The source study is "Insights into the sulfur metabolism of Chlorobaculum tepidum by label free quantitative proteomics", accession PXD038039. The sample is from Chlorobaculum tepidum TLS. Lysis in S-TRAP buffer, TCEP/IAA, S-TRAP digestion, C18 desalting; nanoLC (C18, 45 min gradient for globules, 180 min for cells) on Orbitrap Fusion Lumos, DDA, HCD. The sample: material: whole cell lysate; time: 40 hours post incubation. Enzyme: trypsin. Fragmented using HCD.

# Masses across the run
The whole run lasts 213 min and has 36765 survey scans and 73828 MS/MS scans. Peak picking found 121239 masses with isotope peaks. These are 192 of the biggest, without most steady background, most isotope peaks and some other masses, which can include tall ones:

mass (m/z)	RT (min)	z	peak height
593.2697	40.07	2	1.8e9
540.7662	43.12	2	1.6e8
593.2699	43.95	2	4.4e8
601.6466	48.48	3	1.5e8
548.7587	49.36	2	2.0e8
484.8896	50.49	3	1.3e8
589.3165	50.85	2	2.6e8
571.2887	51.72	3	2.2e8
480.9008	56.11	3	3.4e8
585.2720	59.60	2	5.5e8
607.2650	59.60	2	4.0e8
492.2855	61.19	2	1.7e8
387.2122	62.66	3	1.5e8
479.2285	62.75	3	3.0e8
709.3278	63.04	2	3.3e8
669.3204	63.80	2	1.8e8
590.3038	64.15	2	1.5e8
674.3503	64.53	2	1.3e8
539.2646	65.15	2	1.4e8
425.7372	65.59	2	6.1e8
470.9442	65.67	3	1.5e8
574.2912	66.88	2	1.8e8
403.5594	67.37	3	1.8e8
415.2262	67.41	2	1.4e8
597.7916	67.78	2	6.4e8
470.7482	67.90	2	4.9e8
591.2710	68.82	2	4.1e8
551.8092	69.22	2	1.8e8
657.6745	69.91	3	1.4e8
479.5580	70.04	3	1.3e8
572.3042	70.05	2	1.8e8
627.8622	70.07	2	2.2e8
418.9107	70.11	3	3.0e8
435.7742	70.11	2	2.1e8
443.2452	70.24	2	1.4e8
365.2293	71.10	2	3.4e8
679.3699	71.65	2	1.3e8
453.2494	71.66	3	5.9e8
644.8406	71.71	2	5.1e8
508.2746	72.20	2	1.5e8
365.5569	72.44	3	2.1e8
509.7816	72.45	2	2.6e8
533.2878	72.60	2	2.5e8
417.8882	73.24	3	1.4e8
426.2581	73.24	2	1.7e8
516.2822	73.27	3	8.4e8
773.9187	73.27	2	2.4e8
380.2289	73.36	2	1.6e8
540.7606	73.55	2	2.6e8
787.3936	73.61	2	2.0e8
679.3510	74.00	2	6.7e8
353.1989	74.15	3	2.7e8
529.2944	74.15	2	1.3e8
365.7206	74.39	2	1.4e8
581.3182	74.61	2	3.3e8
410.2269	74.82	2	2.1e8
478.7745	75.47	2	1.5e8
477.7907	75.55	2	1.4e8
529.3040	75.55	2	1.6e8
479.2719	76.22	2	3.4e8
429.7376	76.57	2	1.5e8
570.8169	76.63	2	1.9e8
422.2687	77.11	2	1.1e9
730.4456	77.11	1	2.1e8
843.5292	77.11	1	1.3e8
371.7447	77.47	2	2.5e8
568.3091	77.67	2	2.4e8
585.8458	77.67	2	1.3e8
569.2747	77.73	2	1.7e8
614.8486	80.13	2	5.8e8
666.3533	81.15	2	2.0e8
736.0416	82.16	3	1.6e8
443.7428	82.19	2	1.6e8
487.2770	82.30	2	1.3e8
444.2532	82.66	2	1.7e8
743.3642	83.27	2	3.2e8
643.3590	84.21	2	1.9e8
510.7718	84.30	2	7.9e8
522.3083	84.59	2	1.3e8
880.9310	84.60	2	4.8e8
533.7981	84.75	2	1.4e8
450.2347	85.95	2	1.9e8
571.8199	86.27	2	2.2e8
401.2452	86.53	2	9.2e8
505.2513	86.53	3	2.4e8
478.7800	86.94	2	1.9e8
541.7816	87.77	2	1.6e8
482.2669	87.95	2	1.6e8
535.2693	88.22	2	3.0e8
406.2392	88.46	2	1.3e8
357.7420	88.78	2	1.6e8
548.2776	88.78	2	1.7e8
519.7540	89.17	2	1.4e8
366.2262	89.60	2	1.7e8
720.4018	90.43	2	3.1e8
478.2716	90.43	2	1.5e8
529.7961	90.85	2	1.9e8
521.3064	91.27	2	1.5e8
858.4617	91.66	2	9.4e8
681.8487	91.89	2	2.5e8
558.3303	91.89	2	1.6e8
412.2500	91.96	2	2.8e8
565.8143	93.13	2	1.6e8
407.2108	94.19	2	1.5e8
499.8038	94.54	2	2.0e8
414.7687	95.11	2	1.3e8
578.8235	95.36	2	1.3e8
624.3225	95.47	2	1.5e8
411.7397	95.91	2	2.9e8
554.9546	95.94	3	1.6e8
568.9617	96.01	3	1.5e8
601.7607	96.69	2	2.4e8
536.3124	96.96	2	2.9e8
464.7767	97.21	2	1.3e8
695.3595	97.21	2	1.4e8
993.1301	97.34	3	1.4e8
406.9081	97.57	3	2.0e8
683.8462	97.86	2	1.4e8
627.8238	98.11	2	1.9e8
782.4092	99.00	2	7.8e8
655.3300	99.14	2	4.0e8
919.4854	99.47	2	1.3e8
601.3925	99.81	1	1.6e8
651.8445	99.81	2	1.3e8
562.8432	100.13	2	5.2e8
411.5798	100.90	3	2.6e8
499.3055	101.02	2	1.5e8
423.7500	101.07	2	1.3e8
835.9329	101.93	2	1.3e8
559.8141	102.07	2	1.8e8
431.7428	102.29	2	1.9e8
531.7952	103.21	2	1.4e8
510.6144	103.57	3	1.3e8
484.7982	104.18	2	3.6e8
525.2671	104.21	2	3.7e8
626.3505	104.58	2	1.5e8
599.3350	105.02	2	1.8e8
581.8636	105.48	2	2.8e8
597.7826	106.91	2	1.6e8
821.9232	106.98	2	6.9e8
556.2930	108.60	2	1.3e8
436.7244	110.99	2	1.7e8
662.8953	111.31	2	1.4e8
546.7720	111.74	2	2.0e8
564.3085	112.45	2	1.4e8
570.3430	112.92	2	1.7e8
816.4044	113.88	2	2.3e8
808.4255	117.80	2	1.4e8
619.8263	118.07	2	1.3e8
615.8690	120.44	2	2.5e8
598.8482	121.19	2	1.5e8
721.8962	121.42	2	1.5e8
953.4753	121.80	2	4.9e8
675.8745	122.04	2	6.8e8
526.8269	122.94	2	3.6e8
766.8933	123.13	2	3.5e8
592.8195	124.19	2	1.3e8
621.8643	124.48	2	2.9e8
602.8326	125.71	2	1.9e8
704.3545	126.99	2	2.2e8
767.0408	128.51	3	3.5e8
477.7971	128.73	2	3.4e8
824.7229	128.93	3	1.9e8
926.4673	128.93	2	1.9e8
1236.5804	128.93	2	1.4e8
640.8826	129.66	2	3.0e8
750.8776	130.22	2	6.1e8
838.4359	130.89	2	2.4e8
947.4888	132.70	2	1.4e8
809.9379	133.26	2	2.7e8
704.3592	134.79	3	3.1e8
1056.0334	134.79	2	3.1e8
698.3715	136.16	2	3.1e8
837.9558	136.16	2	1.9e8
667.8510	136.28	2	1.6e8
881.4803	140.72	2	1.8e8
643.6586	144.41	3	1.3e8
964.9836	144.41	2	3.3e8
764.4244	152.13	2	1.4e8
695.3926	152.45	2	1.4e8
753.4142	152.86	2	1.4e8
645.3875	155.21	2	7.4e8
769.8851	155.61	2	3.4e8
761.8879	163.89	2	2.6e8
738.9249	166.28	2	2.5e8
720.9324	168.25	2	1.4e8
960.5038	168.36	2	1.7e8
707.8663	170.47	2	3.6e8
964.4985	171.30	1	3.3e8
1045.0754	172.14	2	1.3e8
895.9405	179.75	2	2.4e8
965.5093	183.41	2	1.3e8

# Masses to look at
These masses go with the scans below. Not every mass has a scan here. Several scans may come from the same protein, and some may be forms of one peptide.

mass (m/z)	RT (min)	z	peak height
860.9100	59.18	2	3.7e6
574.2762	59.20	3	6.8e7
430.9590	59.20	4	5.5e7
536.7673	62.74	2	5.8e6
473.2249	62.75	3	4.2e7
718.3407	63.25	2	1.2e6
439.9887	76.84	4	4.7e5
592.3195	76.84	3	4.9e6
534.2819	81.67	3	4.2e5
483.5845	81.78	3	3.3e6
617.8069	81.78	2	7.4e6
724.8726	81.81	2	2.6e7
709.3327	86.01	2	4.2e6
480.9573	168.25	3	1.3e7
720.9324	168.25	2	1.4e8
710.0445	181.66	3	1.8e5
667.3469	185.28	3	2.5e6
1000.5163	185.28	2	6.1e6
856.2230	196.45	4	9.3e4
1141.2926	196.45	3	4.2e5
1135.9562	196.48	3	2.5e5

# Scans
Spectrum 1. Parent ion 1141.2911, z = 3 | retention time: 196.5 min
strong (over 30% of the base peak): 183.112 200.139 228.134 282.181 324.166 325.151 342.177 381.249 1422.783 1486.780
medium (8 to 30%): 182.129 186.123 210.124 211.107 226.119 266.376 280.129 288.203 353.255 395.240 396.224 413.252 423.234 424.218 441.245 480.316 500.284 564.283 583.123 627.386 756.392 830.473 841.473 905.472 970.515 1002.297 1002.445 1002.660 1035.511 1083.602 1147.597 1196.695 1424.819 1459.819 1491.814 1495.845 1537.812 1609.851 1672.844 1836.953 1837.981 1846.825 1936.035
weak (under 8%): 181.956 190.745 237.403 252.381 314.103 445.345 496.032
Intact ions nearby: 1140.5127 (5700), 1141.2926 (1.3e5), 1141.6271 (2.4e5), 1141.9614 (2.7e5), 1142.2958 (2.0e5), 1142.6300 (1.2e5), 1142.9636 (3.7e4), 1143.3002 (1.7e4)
Candidate: QVNVPALVVFLNKVDIADPELLELVEM(ox)ELR
Chance of being right: 0.90
From: Elongation factor Tu (tuf, Q8KAH0)
Matched peaks:
200.139,a2
210.124,b2-18
211.107,b2-17
228.134,b2
282.181,PAL internal
288.203,y2
324.166,b3-18
325.151,b3-17
342.177,b3
381.249,VPAL internal
413.252,a4
423.234,b4-18
424.218,b4-17
441.245,b4
480.316,PALVV internal
500.284,y4-64
564.283,y4
627.386,PALVVF internal
841.473,y7-64
905.472,y7
970.515,y8-64
1083.602,y9-64
1147.597,y9
1196.695,y10-64
1422.783,y12-64
1486.780,y12
1537.812,y13-64
1672.844,y14
1836.953,y16-64
1936.035,y17-64

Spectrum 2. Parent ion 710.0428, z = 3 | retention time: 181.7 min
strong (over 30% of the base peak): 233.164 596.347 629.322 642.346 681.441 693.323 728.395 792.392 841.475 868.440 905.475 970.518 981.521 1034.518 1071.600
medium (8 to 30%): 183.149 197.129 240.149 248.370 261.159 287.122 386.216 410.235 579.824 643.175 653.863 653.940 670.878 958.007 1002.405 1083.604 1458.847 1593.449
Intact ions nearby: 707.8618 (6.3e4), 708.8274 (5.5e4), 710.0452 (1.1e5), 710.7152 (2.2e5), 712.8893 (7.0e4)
Candidate: KVDIADPELLELVEM(ox)ELR
Chance of being right: 0.90
From: Elongation factor Tu (tuf, Q8KAH0)
Matched peaks:
629.322,y5-64
642.346,b6
693.323,y5
728.395,y6-64
792.392,y6
841.475,y7-64
868.440,b8
905.475,y7
970.518,y8-64
981.521,b9
1034.518,y8
1083.604,y9-64

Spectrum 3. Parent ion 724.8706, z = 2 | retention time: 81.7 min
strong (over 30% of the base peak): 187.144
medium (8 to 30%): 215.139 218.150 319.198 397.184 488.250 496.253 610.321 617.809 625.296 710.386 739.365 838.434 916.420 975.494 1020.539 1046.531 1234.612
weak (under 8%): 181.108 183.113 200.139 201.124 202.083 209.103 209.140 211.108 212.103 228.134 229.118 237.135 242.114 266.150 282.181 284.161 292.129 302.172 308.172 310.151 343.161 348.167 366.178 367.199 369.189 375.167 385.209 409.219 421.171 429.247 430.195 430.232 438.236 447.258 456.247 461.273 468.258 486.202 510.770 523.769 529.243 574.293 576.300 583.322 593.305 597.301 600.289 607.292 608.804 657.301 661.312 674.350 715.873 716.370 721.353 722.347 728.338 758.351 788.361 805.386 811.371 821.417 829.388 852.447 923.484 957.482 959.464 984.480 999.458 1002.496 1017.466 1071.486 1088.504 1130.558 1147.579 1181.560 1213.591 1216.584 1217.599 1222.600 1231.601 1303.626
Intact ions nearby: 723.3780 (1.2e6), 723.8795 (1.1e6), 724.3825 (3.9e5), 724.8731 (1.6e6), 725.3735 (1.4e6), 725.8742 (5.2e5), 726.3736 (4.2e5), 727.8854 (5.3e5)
Candidate: TISTAHVEYQTAK
Chance of being right: 0.99
From: Elongation factor Tu (tuf, Q8KAH0)
Matched peaks:
181.108,AH-28 internal
187.144,a2
200.139,y2-18
201.124,y2-17
209.103,AH internal
209.140,HV-28 internal
211.108,VE-18 internal
215.139,b2
218.150,y2
229.118,VE internal
237.135,HV internal
284.161,b3-18
292.129,YQ internal
302.172,b3
308.172,AHV internal
310.151,TAH internal
319.198,y3
348.167,HVE-18 internal
366.178,HVE internal
385.209,b4-18
397.184,STAH internal
409.219,TAHV internal
421.171,EYQ internal
429.247,y4-18
430.232,y4-17
447.258,y4
456.247,b5-18
488.250,y8(2+)
523.769,y9(2+)
529.243,HVEY internal
574.293,y10(2+)
593.305,b6-18
608.804,y11-18(2+)
610.321,y5
617.809,y11(2+)
674.350,y12(2+)
710.386,b7
715.873,precursor-18(2+)
716.370,precursor-18(2+) 13C
721.353,y6-18
739.365,y6
821.417,b8-18
838.434,y7
957.482,y8-18
975.494,y8
984.480,b9-18
1002.496,b9
1046.531,y9
1130.558,b10
1147.579,y10
1213.591,b11-18
1231.601,b11
1234.612,y11

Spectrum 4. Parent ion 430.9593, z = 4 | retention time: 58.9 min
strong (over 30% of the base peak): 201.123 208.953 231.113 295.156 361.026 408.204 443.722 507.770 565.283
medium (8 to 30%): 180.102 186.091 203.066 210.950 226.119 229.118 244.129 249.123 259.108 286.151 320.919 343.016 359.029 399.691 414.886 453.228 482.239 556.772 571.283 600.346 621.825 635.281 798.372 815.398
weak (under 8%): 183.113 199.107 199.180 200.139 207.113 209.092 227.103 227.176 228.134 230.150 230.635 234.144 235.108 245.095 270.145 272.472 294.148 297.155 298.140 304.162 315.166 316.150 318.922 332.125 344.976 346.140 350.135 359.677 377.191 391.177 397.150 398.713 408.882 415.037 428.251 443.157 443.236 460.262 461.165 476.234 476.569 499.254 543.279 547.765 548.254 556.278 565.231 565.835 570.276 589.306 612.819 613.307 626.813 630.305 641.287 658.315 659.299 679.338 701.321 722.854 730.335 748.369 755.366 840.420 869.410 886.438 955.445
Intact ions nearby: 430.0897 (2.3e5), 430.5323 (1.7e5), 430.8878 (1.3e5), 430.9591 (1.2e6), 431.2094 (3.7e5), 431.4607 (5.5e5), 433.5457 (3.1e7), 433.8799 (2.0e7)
Candidate: EFSDIDKAPEERER
Chance of being right: 0.99
From: Elongation factor Tu (tuf, Q8KAH0)
Matched peaks:
199.107,PE-28 internal
200.139,KA internal
201.123,DI-28 internal
203.066,SD internal
207.113,FS-28 internal
209.092,PE-18 internal
227.103,PE internal
229.118,DI internal
230.635,y3(2+)
235.108,FS internal
244.129,DK internal
249.123,a2
259.108,b2-18
272.472,y6(3+)
286.151,y2-18
295.156,y4(2+)
298.140,APE internal
304.162,y2
315.166,DKA internal
316.150,SDI internal
332.125,FSD-18 internal
346.140,b3-18
350.135,FSD internal
359.677,y5(2+)
377.191,y9(3+)
399.691,y6-17(2+)
408.204,y6(2+)
414.886,y10(3+)
428.251,IDKA internal
443.236,y3-17
443.722,y7(2+)
453.228,y11(3+)
460.262,y3
461.165,b4-18
482.239,y12(3+)
499.254,y8-17(2+)
507.770,y8(2+)
556.278,y9-18(2+)
556.772,y9-17(2+)
565.283,y9(2+)
589.306,y4
612.819,y10-18(2+)
613.307,y10-17(2+)
621.825,y10(2+)
641.287,PEERE internal
679.338,y11(2+)
701.321,y5-17
722.854,y12(2+)
798.372,y6-17
815.398,y6
869.410,y7-17
886.438,y7

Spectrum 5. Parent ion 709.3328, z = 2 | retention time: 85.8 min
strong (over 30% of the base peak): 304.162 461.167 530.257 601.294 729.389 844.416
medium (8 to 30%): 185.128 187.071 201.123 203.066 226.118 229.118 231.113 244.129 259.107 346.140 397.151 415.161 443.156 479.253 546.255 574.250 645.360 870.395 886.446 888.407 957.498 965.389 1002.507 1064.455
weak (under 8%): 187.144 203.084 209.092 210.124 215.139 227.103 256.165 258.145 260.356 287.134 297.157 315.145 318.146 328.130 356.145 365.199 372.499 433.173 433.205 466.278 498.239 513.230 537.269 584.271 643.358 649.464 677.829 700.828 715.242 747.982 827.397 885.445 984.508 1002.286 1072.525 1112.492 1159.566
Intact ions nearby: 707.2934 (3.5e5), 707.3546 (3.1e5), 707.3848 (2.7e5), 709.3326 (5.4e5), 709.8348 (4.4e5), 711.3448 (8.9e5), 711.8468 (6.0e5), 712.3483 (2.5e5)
Candidate: (pyro)-EFSDIDKAPEER
Chance of being right: 0.75
From: Elongation factor Tu (tuf, Q8KAH0), if the peptide is right
Matched peaks:
201.123,DI-28 internal
203.066,SD internal
209.092,PE-18 internal
227.103,PE internal
229.118,DI internal
231.113,a2
244.129,DK internal
259.107,b2
287.134,y2-17
304.162,y2
318.146,a3
328.130,b3-18
346.140,b3
356.145,PEE internal
365.199,y6(2+)
433.173,a4
433.205,y3
443.156,b4-18
461.167,b4
479.253,y8(2+)
513.230,y4-17
530.257,y4
546.255,a5
574.250,b5
584.271,y5-17
601.294,y5
729.389,y6
827.397,y7-17
844.416,y7
870.395,b8-18
888.407,b8
957.498,y8
1072.525,y9
1159.566,y10

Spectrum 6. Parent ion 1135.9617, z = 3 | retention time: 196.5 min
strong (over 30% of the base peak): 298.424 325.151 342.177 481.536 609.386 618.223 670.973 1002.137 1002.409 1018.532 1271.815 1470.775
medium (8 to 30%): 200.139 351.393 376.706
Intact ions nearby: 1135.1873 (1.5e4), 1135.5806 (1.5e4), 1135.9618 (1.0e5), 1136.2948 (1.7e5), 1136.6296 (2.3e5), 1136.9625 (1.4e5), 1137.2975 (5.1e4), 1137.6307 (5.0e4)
Candidate: QVNVPALVVFLNKVDIADPELLELVEMELR
Chance of being right: 0.60
From: Elongation factor Tu (tuf, Q8KAH0), if the peptide is right
Matched peaks:
200.139,a2
325.151,b3-17
342.177,b3
1018.532,y8
1470.775,y12

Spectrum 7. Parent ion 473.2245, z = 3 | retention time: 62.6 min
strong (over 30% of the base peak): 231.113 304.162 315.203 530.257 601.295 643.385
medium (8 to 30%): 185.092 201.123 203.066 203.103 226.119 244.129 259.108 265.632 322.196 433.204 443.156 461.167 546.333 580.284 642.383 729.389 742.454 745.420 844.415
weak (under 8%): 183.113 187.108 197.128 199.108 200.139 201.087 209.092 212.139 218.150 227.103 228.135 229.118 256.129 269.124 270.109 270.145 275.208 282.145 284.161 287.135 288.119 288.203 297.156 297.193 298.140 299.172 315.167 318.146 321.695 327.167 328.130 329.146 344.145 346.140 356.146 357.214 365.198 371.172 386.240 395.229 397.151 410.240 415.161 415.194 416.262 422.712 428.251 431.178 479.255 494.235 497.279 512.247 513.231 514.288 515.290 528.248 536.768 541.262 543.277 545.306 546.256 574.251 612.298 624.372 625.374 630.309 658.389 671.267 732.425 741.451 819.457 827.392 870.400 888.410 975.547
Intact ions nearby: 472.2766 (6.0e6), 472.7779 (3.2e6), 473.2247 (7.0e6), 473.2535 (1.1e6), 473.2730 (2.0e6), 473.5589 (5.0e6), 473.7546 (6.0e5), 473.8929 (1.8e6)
Candidate: (pyro)-EFSDIDKAPEER
Chance of being right: 0.70
From: Elongation factor Tu (tuf, Q8KAH0), if the peptide is right
Matched peaks:
199.108,PE-28 internal
200.139,KA internal
201.123,DI-28 internal
203.066,SD internal
209.092,PE-18 internal
227.103,PE internal
229.118,DI internal
231.113,a2
244.129,DK internal
259.108,b2
265.632,y4(2+)
287.135,y2-17
297.193,KAP internal
298.140,APE internal
304.162,y2
315.167,DKA internal
318.146,a3
328.130,b3-18
344.145,DID internal
346.140,b3
356.146,PEE internal
357.214,IDK internal
365.198,y6(2+)
415.194,y3-18
422.712,y7(2+)
428.251,IDKA internal
431.178,SDID internal
433.204,y3
443.156,b4-18
461.167,b4
479.255,y8(2+)
512.247,y4-18
513.231,y4-17
530.257,y4
536.768,y9(2+)
546.256,a5
574.251,b5
580.284,y10(2+)
601.295,y5
671.267,b6-18
729.389,y6
827.392,y7-17
844.415,y7
870.400,b8-18
888.410,b8

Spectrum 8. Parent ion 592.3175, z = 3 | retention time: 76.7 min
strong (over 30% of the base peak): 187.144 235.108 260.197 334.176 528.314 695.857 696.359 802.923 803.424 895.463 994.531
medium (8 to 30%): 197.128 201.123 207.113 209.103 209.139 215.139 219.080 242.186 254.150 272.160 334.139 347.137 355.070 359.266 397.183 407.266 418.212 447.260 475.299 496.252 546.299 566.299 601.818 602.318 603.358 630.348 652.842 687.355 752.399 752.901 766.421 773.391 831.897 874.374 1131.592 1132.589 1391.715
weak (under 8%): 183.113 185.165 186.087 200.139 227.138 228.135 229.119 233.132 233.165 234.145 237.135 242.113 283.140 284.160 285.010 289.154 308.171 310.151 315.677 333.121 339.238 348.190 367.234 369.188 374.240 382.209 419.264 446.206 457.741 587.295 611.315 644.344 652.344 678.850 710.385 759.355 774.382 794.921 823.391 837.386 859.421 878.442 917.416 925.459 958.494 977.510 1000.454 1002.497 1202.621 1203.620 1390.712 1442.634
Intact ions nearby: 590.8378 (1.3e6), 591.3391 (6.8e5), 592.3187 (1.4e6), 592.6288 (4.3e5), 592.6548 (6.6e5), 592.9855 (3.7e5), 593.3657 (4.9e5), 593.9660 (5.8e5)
Candidate: GITISTAHVEYQTAKR
Chance of being right: 0.99
From: Elongation factor Tu (tuf, Q8KAH0)
Matched peaks:
254.150,b3-18
272.160,b3
308.171,AHV internal
310.151,TAH internal
367.234,b4-18
382.209,b8-18(2+)
397.183,STAH internal
475.299,y4
566.299,y9(2+)
601.818,y10(2+)
603.358,y5
652.344,y11(2+)
695.857,y12(2+)
696.359,y12(2+) 13C
752.399,y13(2+)
752.901,y13(2+) 13C
766.421,y6
802.923,y14(2+)
803.424,y14(2+) 13C
878.442,y7-17
895.463,y7
977.510,y8-17
994.531,y8
1131.592,y9
1132.589,y9 13C
1202.621,y10
1203.620,y10 13C
1390.712,y12
1391.715,y12 13C

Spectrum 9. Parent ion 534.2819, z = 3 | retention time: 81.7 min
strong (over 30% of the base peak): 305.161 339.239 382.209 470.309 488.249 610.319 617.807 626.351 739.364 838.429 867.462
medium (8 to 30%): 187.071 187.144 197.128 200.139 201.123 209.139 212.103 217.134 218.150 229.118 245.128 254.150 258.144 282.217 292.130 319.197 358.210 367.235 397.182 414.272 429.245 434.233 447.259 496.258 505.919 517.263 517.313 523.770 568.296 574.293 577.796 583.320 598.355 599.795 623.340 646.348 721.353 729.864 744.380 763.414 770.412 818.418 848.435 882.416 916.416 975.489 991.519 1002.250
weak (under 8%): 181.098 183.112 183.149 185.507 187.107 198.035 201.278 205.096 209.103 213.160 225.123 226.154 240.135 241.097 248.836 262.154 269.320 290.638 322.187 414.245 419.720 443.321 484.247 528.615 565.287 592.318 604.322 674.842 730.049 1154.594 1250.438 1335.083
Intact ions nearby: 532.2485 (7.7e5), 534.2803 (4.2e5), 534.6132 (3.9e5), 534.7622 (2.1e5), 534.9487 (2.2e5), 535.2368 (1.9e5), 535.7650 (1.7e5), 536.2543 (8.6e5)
Compared with scan 3, this peptide measures about 152.10 Da heavier. Shared peaks include scan 3's y5, y6, y7, y8, y8(2+), y9(2+), y10(2+) and y11(2+). Moved by the same mass: that scan's b2 to 367.235 (b4 here), b9 to 1154.594 (b11 here).
Candidate: GIT(-h2o)ISTAHVEYQTAK
Chance of being right: 0.80
From: Elongation factor Tu (tuf, Q8KAH0), if the peptide is right
Matched peaks:
197.128,IT(-h2o) internal
200.139,y2-18
201.123,y2-17
209.103,AH internal
218.150,y2
226.154,a3
229.118,VE internal
254.150,b3
292.130,YQ internal
319.197,y3
339.239,a4
367.235,b4
382.209,b8(2+)
397.182,STAH internal
419.720,y7(2+)
429.245,y4-18
447.259,y4
488.249,y8(2+)
496.258,b10(2+)
523.770,y9(2+)
565.287,y10-18(2+)
574.293,y10(2+)
577.796,b11(2+)
598.355,a7
610.319,y5
617.807,y11(2+)
626.351,b7
721.353,y6-18
739.364,y6
763.414,b8
838.429,y7
975.489,y8
991.519,b10
1154.594,b11

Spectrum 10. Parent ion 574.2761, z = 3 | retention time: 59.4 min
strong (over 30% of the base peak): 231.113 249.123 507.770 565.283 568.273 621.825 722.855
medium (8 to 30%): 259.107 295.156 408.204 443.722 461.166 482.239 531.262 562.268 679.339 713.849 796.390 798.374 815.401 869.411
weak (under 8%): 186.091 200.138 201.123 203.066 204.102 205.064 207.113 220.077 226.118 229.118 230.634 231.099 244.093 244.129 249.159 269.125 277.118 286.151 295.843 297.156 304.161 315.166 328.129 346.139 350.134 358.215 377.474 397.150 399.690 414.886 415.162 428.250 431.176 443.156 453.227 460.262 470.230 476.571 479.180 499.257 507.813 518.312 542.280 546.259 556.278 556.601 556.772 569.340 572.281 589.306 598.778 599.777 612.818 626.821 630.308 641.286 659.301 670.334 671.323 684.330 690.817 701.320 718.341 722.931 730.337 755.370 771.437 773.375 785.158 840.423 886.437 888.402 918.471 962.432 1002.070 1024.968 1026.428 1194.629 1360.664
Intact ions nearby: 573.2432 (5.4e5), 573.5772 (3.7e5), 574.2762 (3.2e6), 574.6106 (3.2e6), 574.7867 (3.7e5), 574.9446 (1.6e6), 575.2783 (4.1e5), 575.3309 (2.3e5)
Same neutral mass as scan 4, in a different charge state. Shared peaks include scan 4's y7(2+), y8(2+), y9(2+), y10(2+), y11(2+), y11(3+), y12(2+) and y12(3+).
Candidate: EFSDIDKAPEERER
Chance of being right: 0.99
From: Elongation factor Tu (tuf, Q8KAH0)
Matched peaks:
200.138,KA internal
201.123,DI-28 internal
203.066,SD internal
229.118,DI internal
230.634,y3(2+)
244.129,DK internal
249.123,a2
259.107,b2-18
277.118,b2
286.151,y2-18
295.156,y4(2+)
304.161,y2
315.166,DKA internal
346.139,b3-18
350.134,FSD internal
399.690,y6-17(2+)
408.204,y6(2+)
428.250,IDKA internal
431.176,SDID internal
443.722,y7(2+)
453.227,y11(3+)
460.262,y3
461.166,b4-18
479.180,b4
482.239,y12(3+)
499.257,y8-17(2+)
507.770,y8(2+)
531.262,y13(3+)
556.278,y9-18(2+)
556.772,y9-17(2+)
565.283,y9(2+)
568.273,precursor-18(3+)
572.281,y4-17
589.306,y4
612.818,y10-18(2+)
621.825,y10(2+)
641.286,PEERE internal
670.334,y11-18(2+)
679.339,y11(2+)
701.320,y5-17
713.849,y12-18(2+)
718.341,y5
722.855,y12(2+)
796.390,y13(2+)
798.374,y6-17
815.401,y6
869.411,y7-17
886.437,y7
888.402,b8-18

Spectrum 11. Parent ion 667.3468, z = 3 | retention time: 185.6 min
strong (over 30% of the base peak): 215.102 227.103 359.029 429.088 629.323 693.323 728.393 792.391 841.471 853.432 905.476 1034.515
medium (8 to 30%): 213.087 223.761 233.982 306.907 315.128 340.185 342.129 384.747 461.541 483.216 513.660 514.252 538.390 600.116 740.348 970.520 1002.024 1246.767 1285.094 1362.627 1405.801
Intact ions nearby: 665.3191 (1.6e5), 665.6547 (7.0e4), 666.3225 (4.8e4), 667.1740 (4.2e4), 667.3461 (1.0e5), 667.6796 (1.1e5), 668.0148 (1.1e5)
Compared with scan 2, the neutral mass is about 128.09 Da lighter. Recurring here: that scan's y5, y6, y7 and y8. Moved by the same mass: that scan's b6 to 514.252 (b5 here), b8 to 740.348 (b7 here), b9 to 853.432 (b8 here).
Candidate: VDIADPELLELVEM(ox)ELR
Chance of being right: 0.99
From: Elongation factor Tu (tuf, Q8KAH0)
Matched peaks:
215.102,b2
340.185,PEL internal
342.129,DPE internal
514.252,b5
629.323,y5-64
693.323,y5
728.393,y6-64
740.348,b7
792.391,y6
853.432,b8
905.476,y7
970.520,y8-64
1034.515,y8

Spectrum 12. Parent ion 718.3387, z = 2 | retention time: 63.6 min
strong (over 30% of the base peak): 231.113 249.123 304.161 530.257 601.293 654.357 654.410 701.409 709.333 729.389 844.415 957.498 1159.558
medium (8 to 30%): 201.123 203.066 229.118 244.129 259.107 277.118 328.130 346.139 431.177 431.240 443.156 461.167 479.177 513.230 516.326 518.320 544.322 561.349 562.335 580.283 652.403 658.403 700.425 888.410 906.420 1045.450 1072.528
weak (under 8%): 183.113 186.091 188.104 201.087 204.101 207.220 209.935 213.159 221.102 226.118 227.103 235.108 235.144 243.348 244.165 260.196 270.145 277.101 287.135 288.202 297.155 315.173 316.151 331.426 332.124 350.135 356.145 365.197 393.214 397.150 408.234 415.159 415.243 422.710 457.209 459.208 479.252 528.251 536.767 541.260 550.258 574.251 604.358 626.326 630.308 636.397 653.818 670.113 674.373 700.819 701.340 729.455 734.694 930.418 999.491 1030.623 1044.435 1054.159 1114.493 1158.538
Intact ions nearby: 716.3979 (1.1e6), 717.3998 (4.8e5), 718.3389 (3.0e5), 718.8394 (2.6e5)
Compared with scan 10, this peptide measures about 285.14 Da lighter. Shared peaks include scan 10's b2, b4 and y2. Shifted by that mass, divided by the ion's charge: that scan's y6 to 530.257 (y4 here), y7 to 601.293 (y5 here), y8(2+) to 365.197 (y6(2+) here), y9(2+) to 422.710 (y7(2+) here), y10(2+) to 479.252 (y8(2+) here).
Candidate: EFSDIDKAPEER
Chance of being right: 0.99
From: Elongation factor Tu (tuf, Q8KAH0)
Matched peaks:
201.123,DI-28 internal
203.066,SD internal
227.103,PE internal
229.118,DI internal
235.108,FS internal
244.129,DK internal
249.123,a2
259.107,b2-18
277.118,b2
287.135,y2-17
304.161,y2
316.151,SDI internal
332.124,FSD-18 internal
346.139,b3-18
350.135,FSD internal
356.145,PEE internal
365.197,y6(2+)
422.710,y7(2+)
431.177,SDID internal
461.167,b4-18
479.177,b4
479.252,y8(2+)
513.230,y4-17
528.251,y9-17(2+)
530.257,y4
536.767,y9(2+)
574.251,b5-18
580.283,y10(2+)
601.293,y5
653.818,y11(2+)
709.333,precursor-18(2+)
729.389,y6
844.415,y7
888.410,b8-18
906.420,b8
957.498,y8
1072.528,y9
1159.558,y10

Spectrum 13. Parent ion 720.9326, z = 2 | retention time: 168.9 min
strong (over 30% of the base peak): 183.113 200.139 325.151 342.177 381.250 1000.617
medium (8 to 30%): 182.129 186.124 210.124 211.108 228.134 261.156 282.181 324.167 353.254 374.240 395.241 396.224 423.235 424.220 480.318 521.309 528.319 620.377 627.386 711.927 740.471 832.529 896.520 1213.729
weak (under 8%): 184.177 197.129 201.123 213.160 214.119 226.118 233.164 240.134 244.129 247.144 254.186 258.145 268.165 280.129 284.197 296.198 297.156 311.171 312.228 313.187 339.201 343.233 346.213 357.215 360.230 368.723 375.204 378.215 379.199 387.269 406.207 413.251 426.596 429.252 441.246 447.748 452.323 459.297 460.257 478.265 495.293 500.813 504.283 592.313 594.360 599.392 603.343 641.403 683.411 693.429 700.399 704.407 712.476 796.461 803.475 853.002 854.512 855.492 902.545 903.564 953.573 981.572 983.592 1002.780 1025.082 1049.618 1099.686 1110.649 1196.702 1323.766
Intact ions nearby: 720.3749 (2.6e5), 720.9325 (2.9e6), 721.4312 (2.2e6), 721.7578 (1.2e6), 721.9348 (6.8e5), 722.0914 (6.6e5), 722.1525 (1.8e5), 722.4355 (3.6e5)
Relative to scan 1, the neutral mass is about 1981.00 Da lighter. Recurring here: scan 1's b2, b3 and b4.
Candidate: QVNVPALVVFLNK
Chance of being right: 0.99
From: Elongation factor Tu (tuf, Q8KAH0)
Matched peaks:
186.124,VN-28 internal
197.129,VP internal
200.139,a2
210.124,b2-18
211.108,b2-17
213.160,LV internal
214.119,VN internal
228.134,b2
244.129,y2-17
247.144,VF internal
261.156,y2
268.165,VPA internal
282.181,PAL internal
284.197,ALV internal
311.171,NVP internal
312.228,LVV internal
313.187,VNV internal
324.167,b3-18
325.151,b3-17
342.177,b3
346.213,VVF internal
357.215,y3-17
360.230,y6(2+)
374.240,y3
375.204,FLN internal
381.250,VPAL internal
413.251,a4
423.235,b4-18
424.220,b4-17
441.246,b4
459.297,LVVF internal
480.318,PALVV internal
500.813,y9(2+)
504.283,y4-17
521.309,y4
592.313,b6-17
620.377,y5
627.386,PALVVF internal
704.407,b7-18
711.927,precursor-18(2+)
803.475,b8-18
832.529,y7
902.545,b9-18
903.564,y8
983.592,y9-17
1000.617,y9
1049.618,b10-18
1099.686,y10
1196.702,y11-17
1213.729,y11

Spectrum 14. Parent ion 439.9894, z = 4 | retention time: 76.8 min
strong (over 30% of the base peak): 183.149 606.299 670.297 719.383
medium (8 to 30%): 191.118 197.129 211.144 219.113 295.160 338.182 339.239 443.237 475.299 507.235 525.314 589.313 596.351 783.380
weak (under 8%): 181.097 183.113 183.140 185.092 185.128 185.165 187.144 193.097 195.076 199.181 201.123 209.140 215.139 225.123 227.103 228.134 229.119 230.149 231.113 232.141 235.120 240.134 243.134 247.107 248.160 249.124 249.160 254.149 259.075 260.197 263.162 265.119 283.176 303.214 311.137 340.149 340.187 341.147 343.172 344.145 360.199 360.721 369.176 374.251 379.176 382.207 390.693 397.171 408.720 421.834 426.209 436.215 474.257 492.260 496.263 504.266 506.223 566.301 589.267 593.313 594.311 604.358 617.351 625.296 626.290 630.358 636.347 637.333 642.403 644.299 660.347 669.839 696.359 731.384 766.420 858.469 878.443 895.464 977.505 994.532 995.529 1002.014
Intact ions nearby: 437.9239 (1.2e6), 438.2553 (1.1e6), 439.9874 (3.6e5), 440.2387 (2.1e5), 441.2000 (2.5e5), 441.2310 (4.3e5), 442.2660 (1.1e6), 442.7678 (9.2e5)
Candidate: GIT(-h2o)ISTAHVEYQTAKR
Chance of being right: 0.15
Other possibilities: GITIST(-h2o)AHVEYQTAKR - 0.15; GITIS(-h2o)TAHVEYQTAKR - 0.10
The fragments leave the site open.
From: Elongation factor Tu (tuf, Q8KAH0), if the peptide is right
Matched peaks (top candidate):
254.149,b3
303.214,y2
374.251,y3
382.207,b8(2+)
475.299,y4
496.263,b10(2+)
566.301,y9(2+)
766.420,y6
878.443,y7-17
895.464,y7
977.505,y8-17
994.532,y8
995.529,y8 13C

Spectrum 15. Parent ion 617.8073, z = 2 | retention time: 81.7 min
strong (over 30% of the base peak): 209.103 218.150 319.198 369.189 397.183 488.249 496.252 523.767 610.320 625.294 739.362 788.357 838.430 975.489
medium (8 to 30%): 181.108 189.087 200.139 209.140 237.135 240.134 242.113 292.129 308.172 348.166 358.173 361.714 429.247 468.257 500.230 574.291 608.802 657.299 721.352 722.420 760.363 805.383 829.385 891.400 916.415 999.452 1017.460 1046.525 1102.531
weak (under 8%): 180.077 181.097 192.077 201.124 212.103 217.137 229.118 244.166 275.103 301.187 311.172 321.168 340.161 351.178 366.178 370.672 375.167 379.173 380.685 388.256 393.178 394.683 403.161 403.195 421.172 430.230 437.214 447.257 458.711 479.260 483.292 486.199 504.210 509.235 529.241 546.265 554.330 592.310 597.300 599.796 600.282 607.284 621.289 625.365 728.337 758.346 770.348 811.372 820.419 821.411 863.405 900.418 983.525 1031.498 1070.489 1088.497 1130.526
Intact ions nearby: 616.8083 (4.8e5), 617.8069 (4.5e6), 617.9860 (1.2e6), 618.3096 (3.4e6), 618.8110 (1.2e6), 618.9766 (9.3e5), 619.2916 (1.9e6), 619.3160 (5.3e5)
Compared with scan 3, the neutral mass is about 214.13 Da lighter. Recurring here: that scan's y5, y6, y7, y8, y8(2+), y9, y9(2+) and y10(2+). Moved by the same mass: scan 3's b7 to 496.252 (b5 here), b9 to 788.357 (b7 here), b10 to 916.415 (b8 here), b11 to 1017.460 (b9 here).
Candidate: STAHVEYQTAK
Chance of being right: 0.99
From: Elongation factor Tu (tuf, Q8KAH0)
Matched peaks:
181.108,AH-28 internal
189.087,b2
200.139,y2-18
201.124,y2-17
209.103,AH internal
209.140,HV-28 internal
218.150,y2
229.118,VE internal
237.135,HV internal
242.113,b3-18
292.129,YQ internal
301.187,y3-18
308.172,AHV internal
319.198,y3
348.166,HVE-18 internal
366.178,HVE internal
369.189,a4
375.167,YQT-18 internal
379.173,b4-18
393.178,YQT internal
394.683,b7(2+)
397.183,b4
403.161,EYQ-18 internal
421.172,EYQ internal
429.247,y4-18
430.230,y4-17
437.214,AHVE internal
447.257,y4
458.711,b8(2+)
468.257,a5
488.249,y8(2+)
496.252,b5
500.230,b9-18(2+)
509.235,b9(2+)
523.767,y9(2+)
529.241,HVEY internal
574.291,y10(2+)
592.310,y5-18
597.300,a6
607.284,b6-18
608.802,precursor-18(2+)
610.320,y5
625.294,b6
721.352,y6-18
739.362,y6
760.363,a7
770.348,b7-18
788.357,b7
820.419,y7-18
821.411,y7-17
838.430,y7
916.415,b8
975.489,y8
999.452,b9-18
1017.460,b9
1046.525,y9
1070.489,b10-18
1088.497,b10

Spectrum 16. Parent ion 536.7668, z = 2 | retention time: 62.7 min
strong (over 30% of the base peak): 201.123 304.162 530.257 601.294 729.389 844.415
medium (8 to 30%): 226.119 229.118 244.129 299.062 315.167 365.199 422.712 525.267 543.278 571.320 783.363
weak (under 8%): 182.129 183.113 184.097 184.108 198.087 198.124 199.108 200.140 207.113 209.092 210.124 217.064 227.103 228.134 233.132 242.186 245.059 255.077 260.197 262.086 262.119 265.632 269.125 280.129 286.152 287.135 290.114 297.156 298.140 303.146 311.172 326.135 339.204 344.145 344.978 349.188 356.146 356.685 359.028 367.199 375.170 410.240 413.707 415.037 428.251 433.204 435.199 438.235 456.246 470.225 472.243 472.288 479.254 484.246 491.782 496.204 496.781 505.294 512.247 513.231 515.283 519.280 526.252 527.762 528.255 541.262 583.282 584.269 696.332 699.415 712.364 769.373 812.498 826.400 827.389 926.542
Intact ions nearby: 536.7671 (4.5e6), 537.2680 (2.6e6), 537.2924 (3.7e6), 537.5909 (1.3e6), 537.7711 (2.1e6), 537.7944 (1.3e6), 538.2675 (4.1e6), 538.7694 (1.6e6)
Compared with scan 12, the neutral mass is about 363.14 Da lighter. Shared peaks include scan 12's y2, y4, y5, y6, y6(2+), y7, y7(2+) and y8(2+). Moved by the same mass: that scan's b8 to 543.278 (b5 here).
Candidate: DIDKAPEER
Chance of being right: 0.99
From: Elongation factor Tu (tuf, Q8KAH0)
Matched peaks:
199.108,PE-28 internal
200.140,KA internal
201.123,a2
209.092,PE-18 internal
227.103,PE internal
229.118,b2
244.129,DK internal
265.632,y4(2+)
280.129,APE-18 internal
286.152,y2-18
287.135,y2-17
298.140,APE internal
304.162,y2
315.167,DKA internal
326.135,b3-18
344.145,b3
356.146,PEE internal
356.685,y6-17(2+)
365.199,y6(2+)
413.707,y7-18(2+)
422.712,y7(2+)
428.251,IDKA internal
433.204,y3
472.243,b4
479.254,y8(2+)
512.247,y4-18
513.231,y4-17
515.283,a5
525.267,b5-18
526.252,b5-17
527.762,precursor-18(2+)
528.255,precursor-17(2+)
530.257,y4
543.278,b5
583.282,y5-18
584.269,y5-17
601.294,y5
712.364,y6-17
729.389,y6
769.373,b7
826.400,y7-18
827.389,y7-17
844.415,y7

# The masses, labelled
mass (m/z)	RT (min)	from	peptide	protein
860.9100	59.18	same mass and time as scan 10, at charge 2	EFSDIDKAPEERER	tuf
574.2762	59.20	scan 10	EFSDIDKAPEERER	tuf
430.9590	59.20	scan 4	EFSDIDKAPEERER	tuf
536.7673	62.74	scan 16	DIDKAPEER	tuf
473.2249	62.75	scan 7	(pyro)-EFSDIDKAPEER (uncertain)	tuf, if the peptide is right
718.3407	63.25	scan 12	EFSDIDKAPEER	tuf
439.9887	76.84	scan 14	GIT(-h2o)ISTAHVEYQTAKR (only a guess)	tuf, if the peptide is right
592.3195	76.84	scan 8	GITISTAHVEYQTAKR	tuf
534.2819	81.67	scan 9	GIT(-h2o)ISTAHVEYQTAK (uncertain)	tuf, if the peptide is right
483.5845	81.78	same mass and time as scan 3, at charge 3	TISTAHVEYQTAK	tuf
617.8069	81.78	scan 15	STAHVEYQTAK	tuf
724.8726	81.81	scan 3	TISTAHVEYQTAK	tuf
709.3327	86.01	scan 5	(pyro)-EFSDIDKAPEER (uncertain)	tuf, if the peptide is right
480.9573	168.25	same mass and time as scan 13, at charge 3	QVNVPALVVFLNK	tuf
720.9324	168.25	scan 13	QVNVPALVVFLNK	tuf
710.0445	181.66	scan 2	KVDIADPELLELVEM(ox)ELR	tuf
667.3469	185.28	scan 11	VDIADPELLELVEM(ox)ELR	tuf
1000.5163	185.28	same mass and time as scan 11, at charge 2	VDIADPELLELVEM(ox)ELR	tuf
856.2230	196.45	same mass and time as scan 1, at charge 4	QVNVPALVVFLNKVDIADPELLELVEM(ox)ELR	tuf
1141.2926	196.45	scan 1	QVNVPALVVFLNKVDIADPELLELVEM(ox)ELR	tuf
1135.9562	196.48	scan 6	QVNVPALVVFLNKVDIADPELLELVEMELR (uncertain)	tuf, if the peptide is right

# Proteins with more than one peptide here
- Scans 1, 2, 3, 4, 8, 10, 11, 12, 13, 15 and 16: 10 peptides of Elongation factor Tu (tuf, Q8KAH0). These scans cover residues 46-75 and 125-154 of its 393 residues. Scans 5, 6, 7, 9 and 14 may belong here too.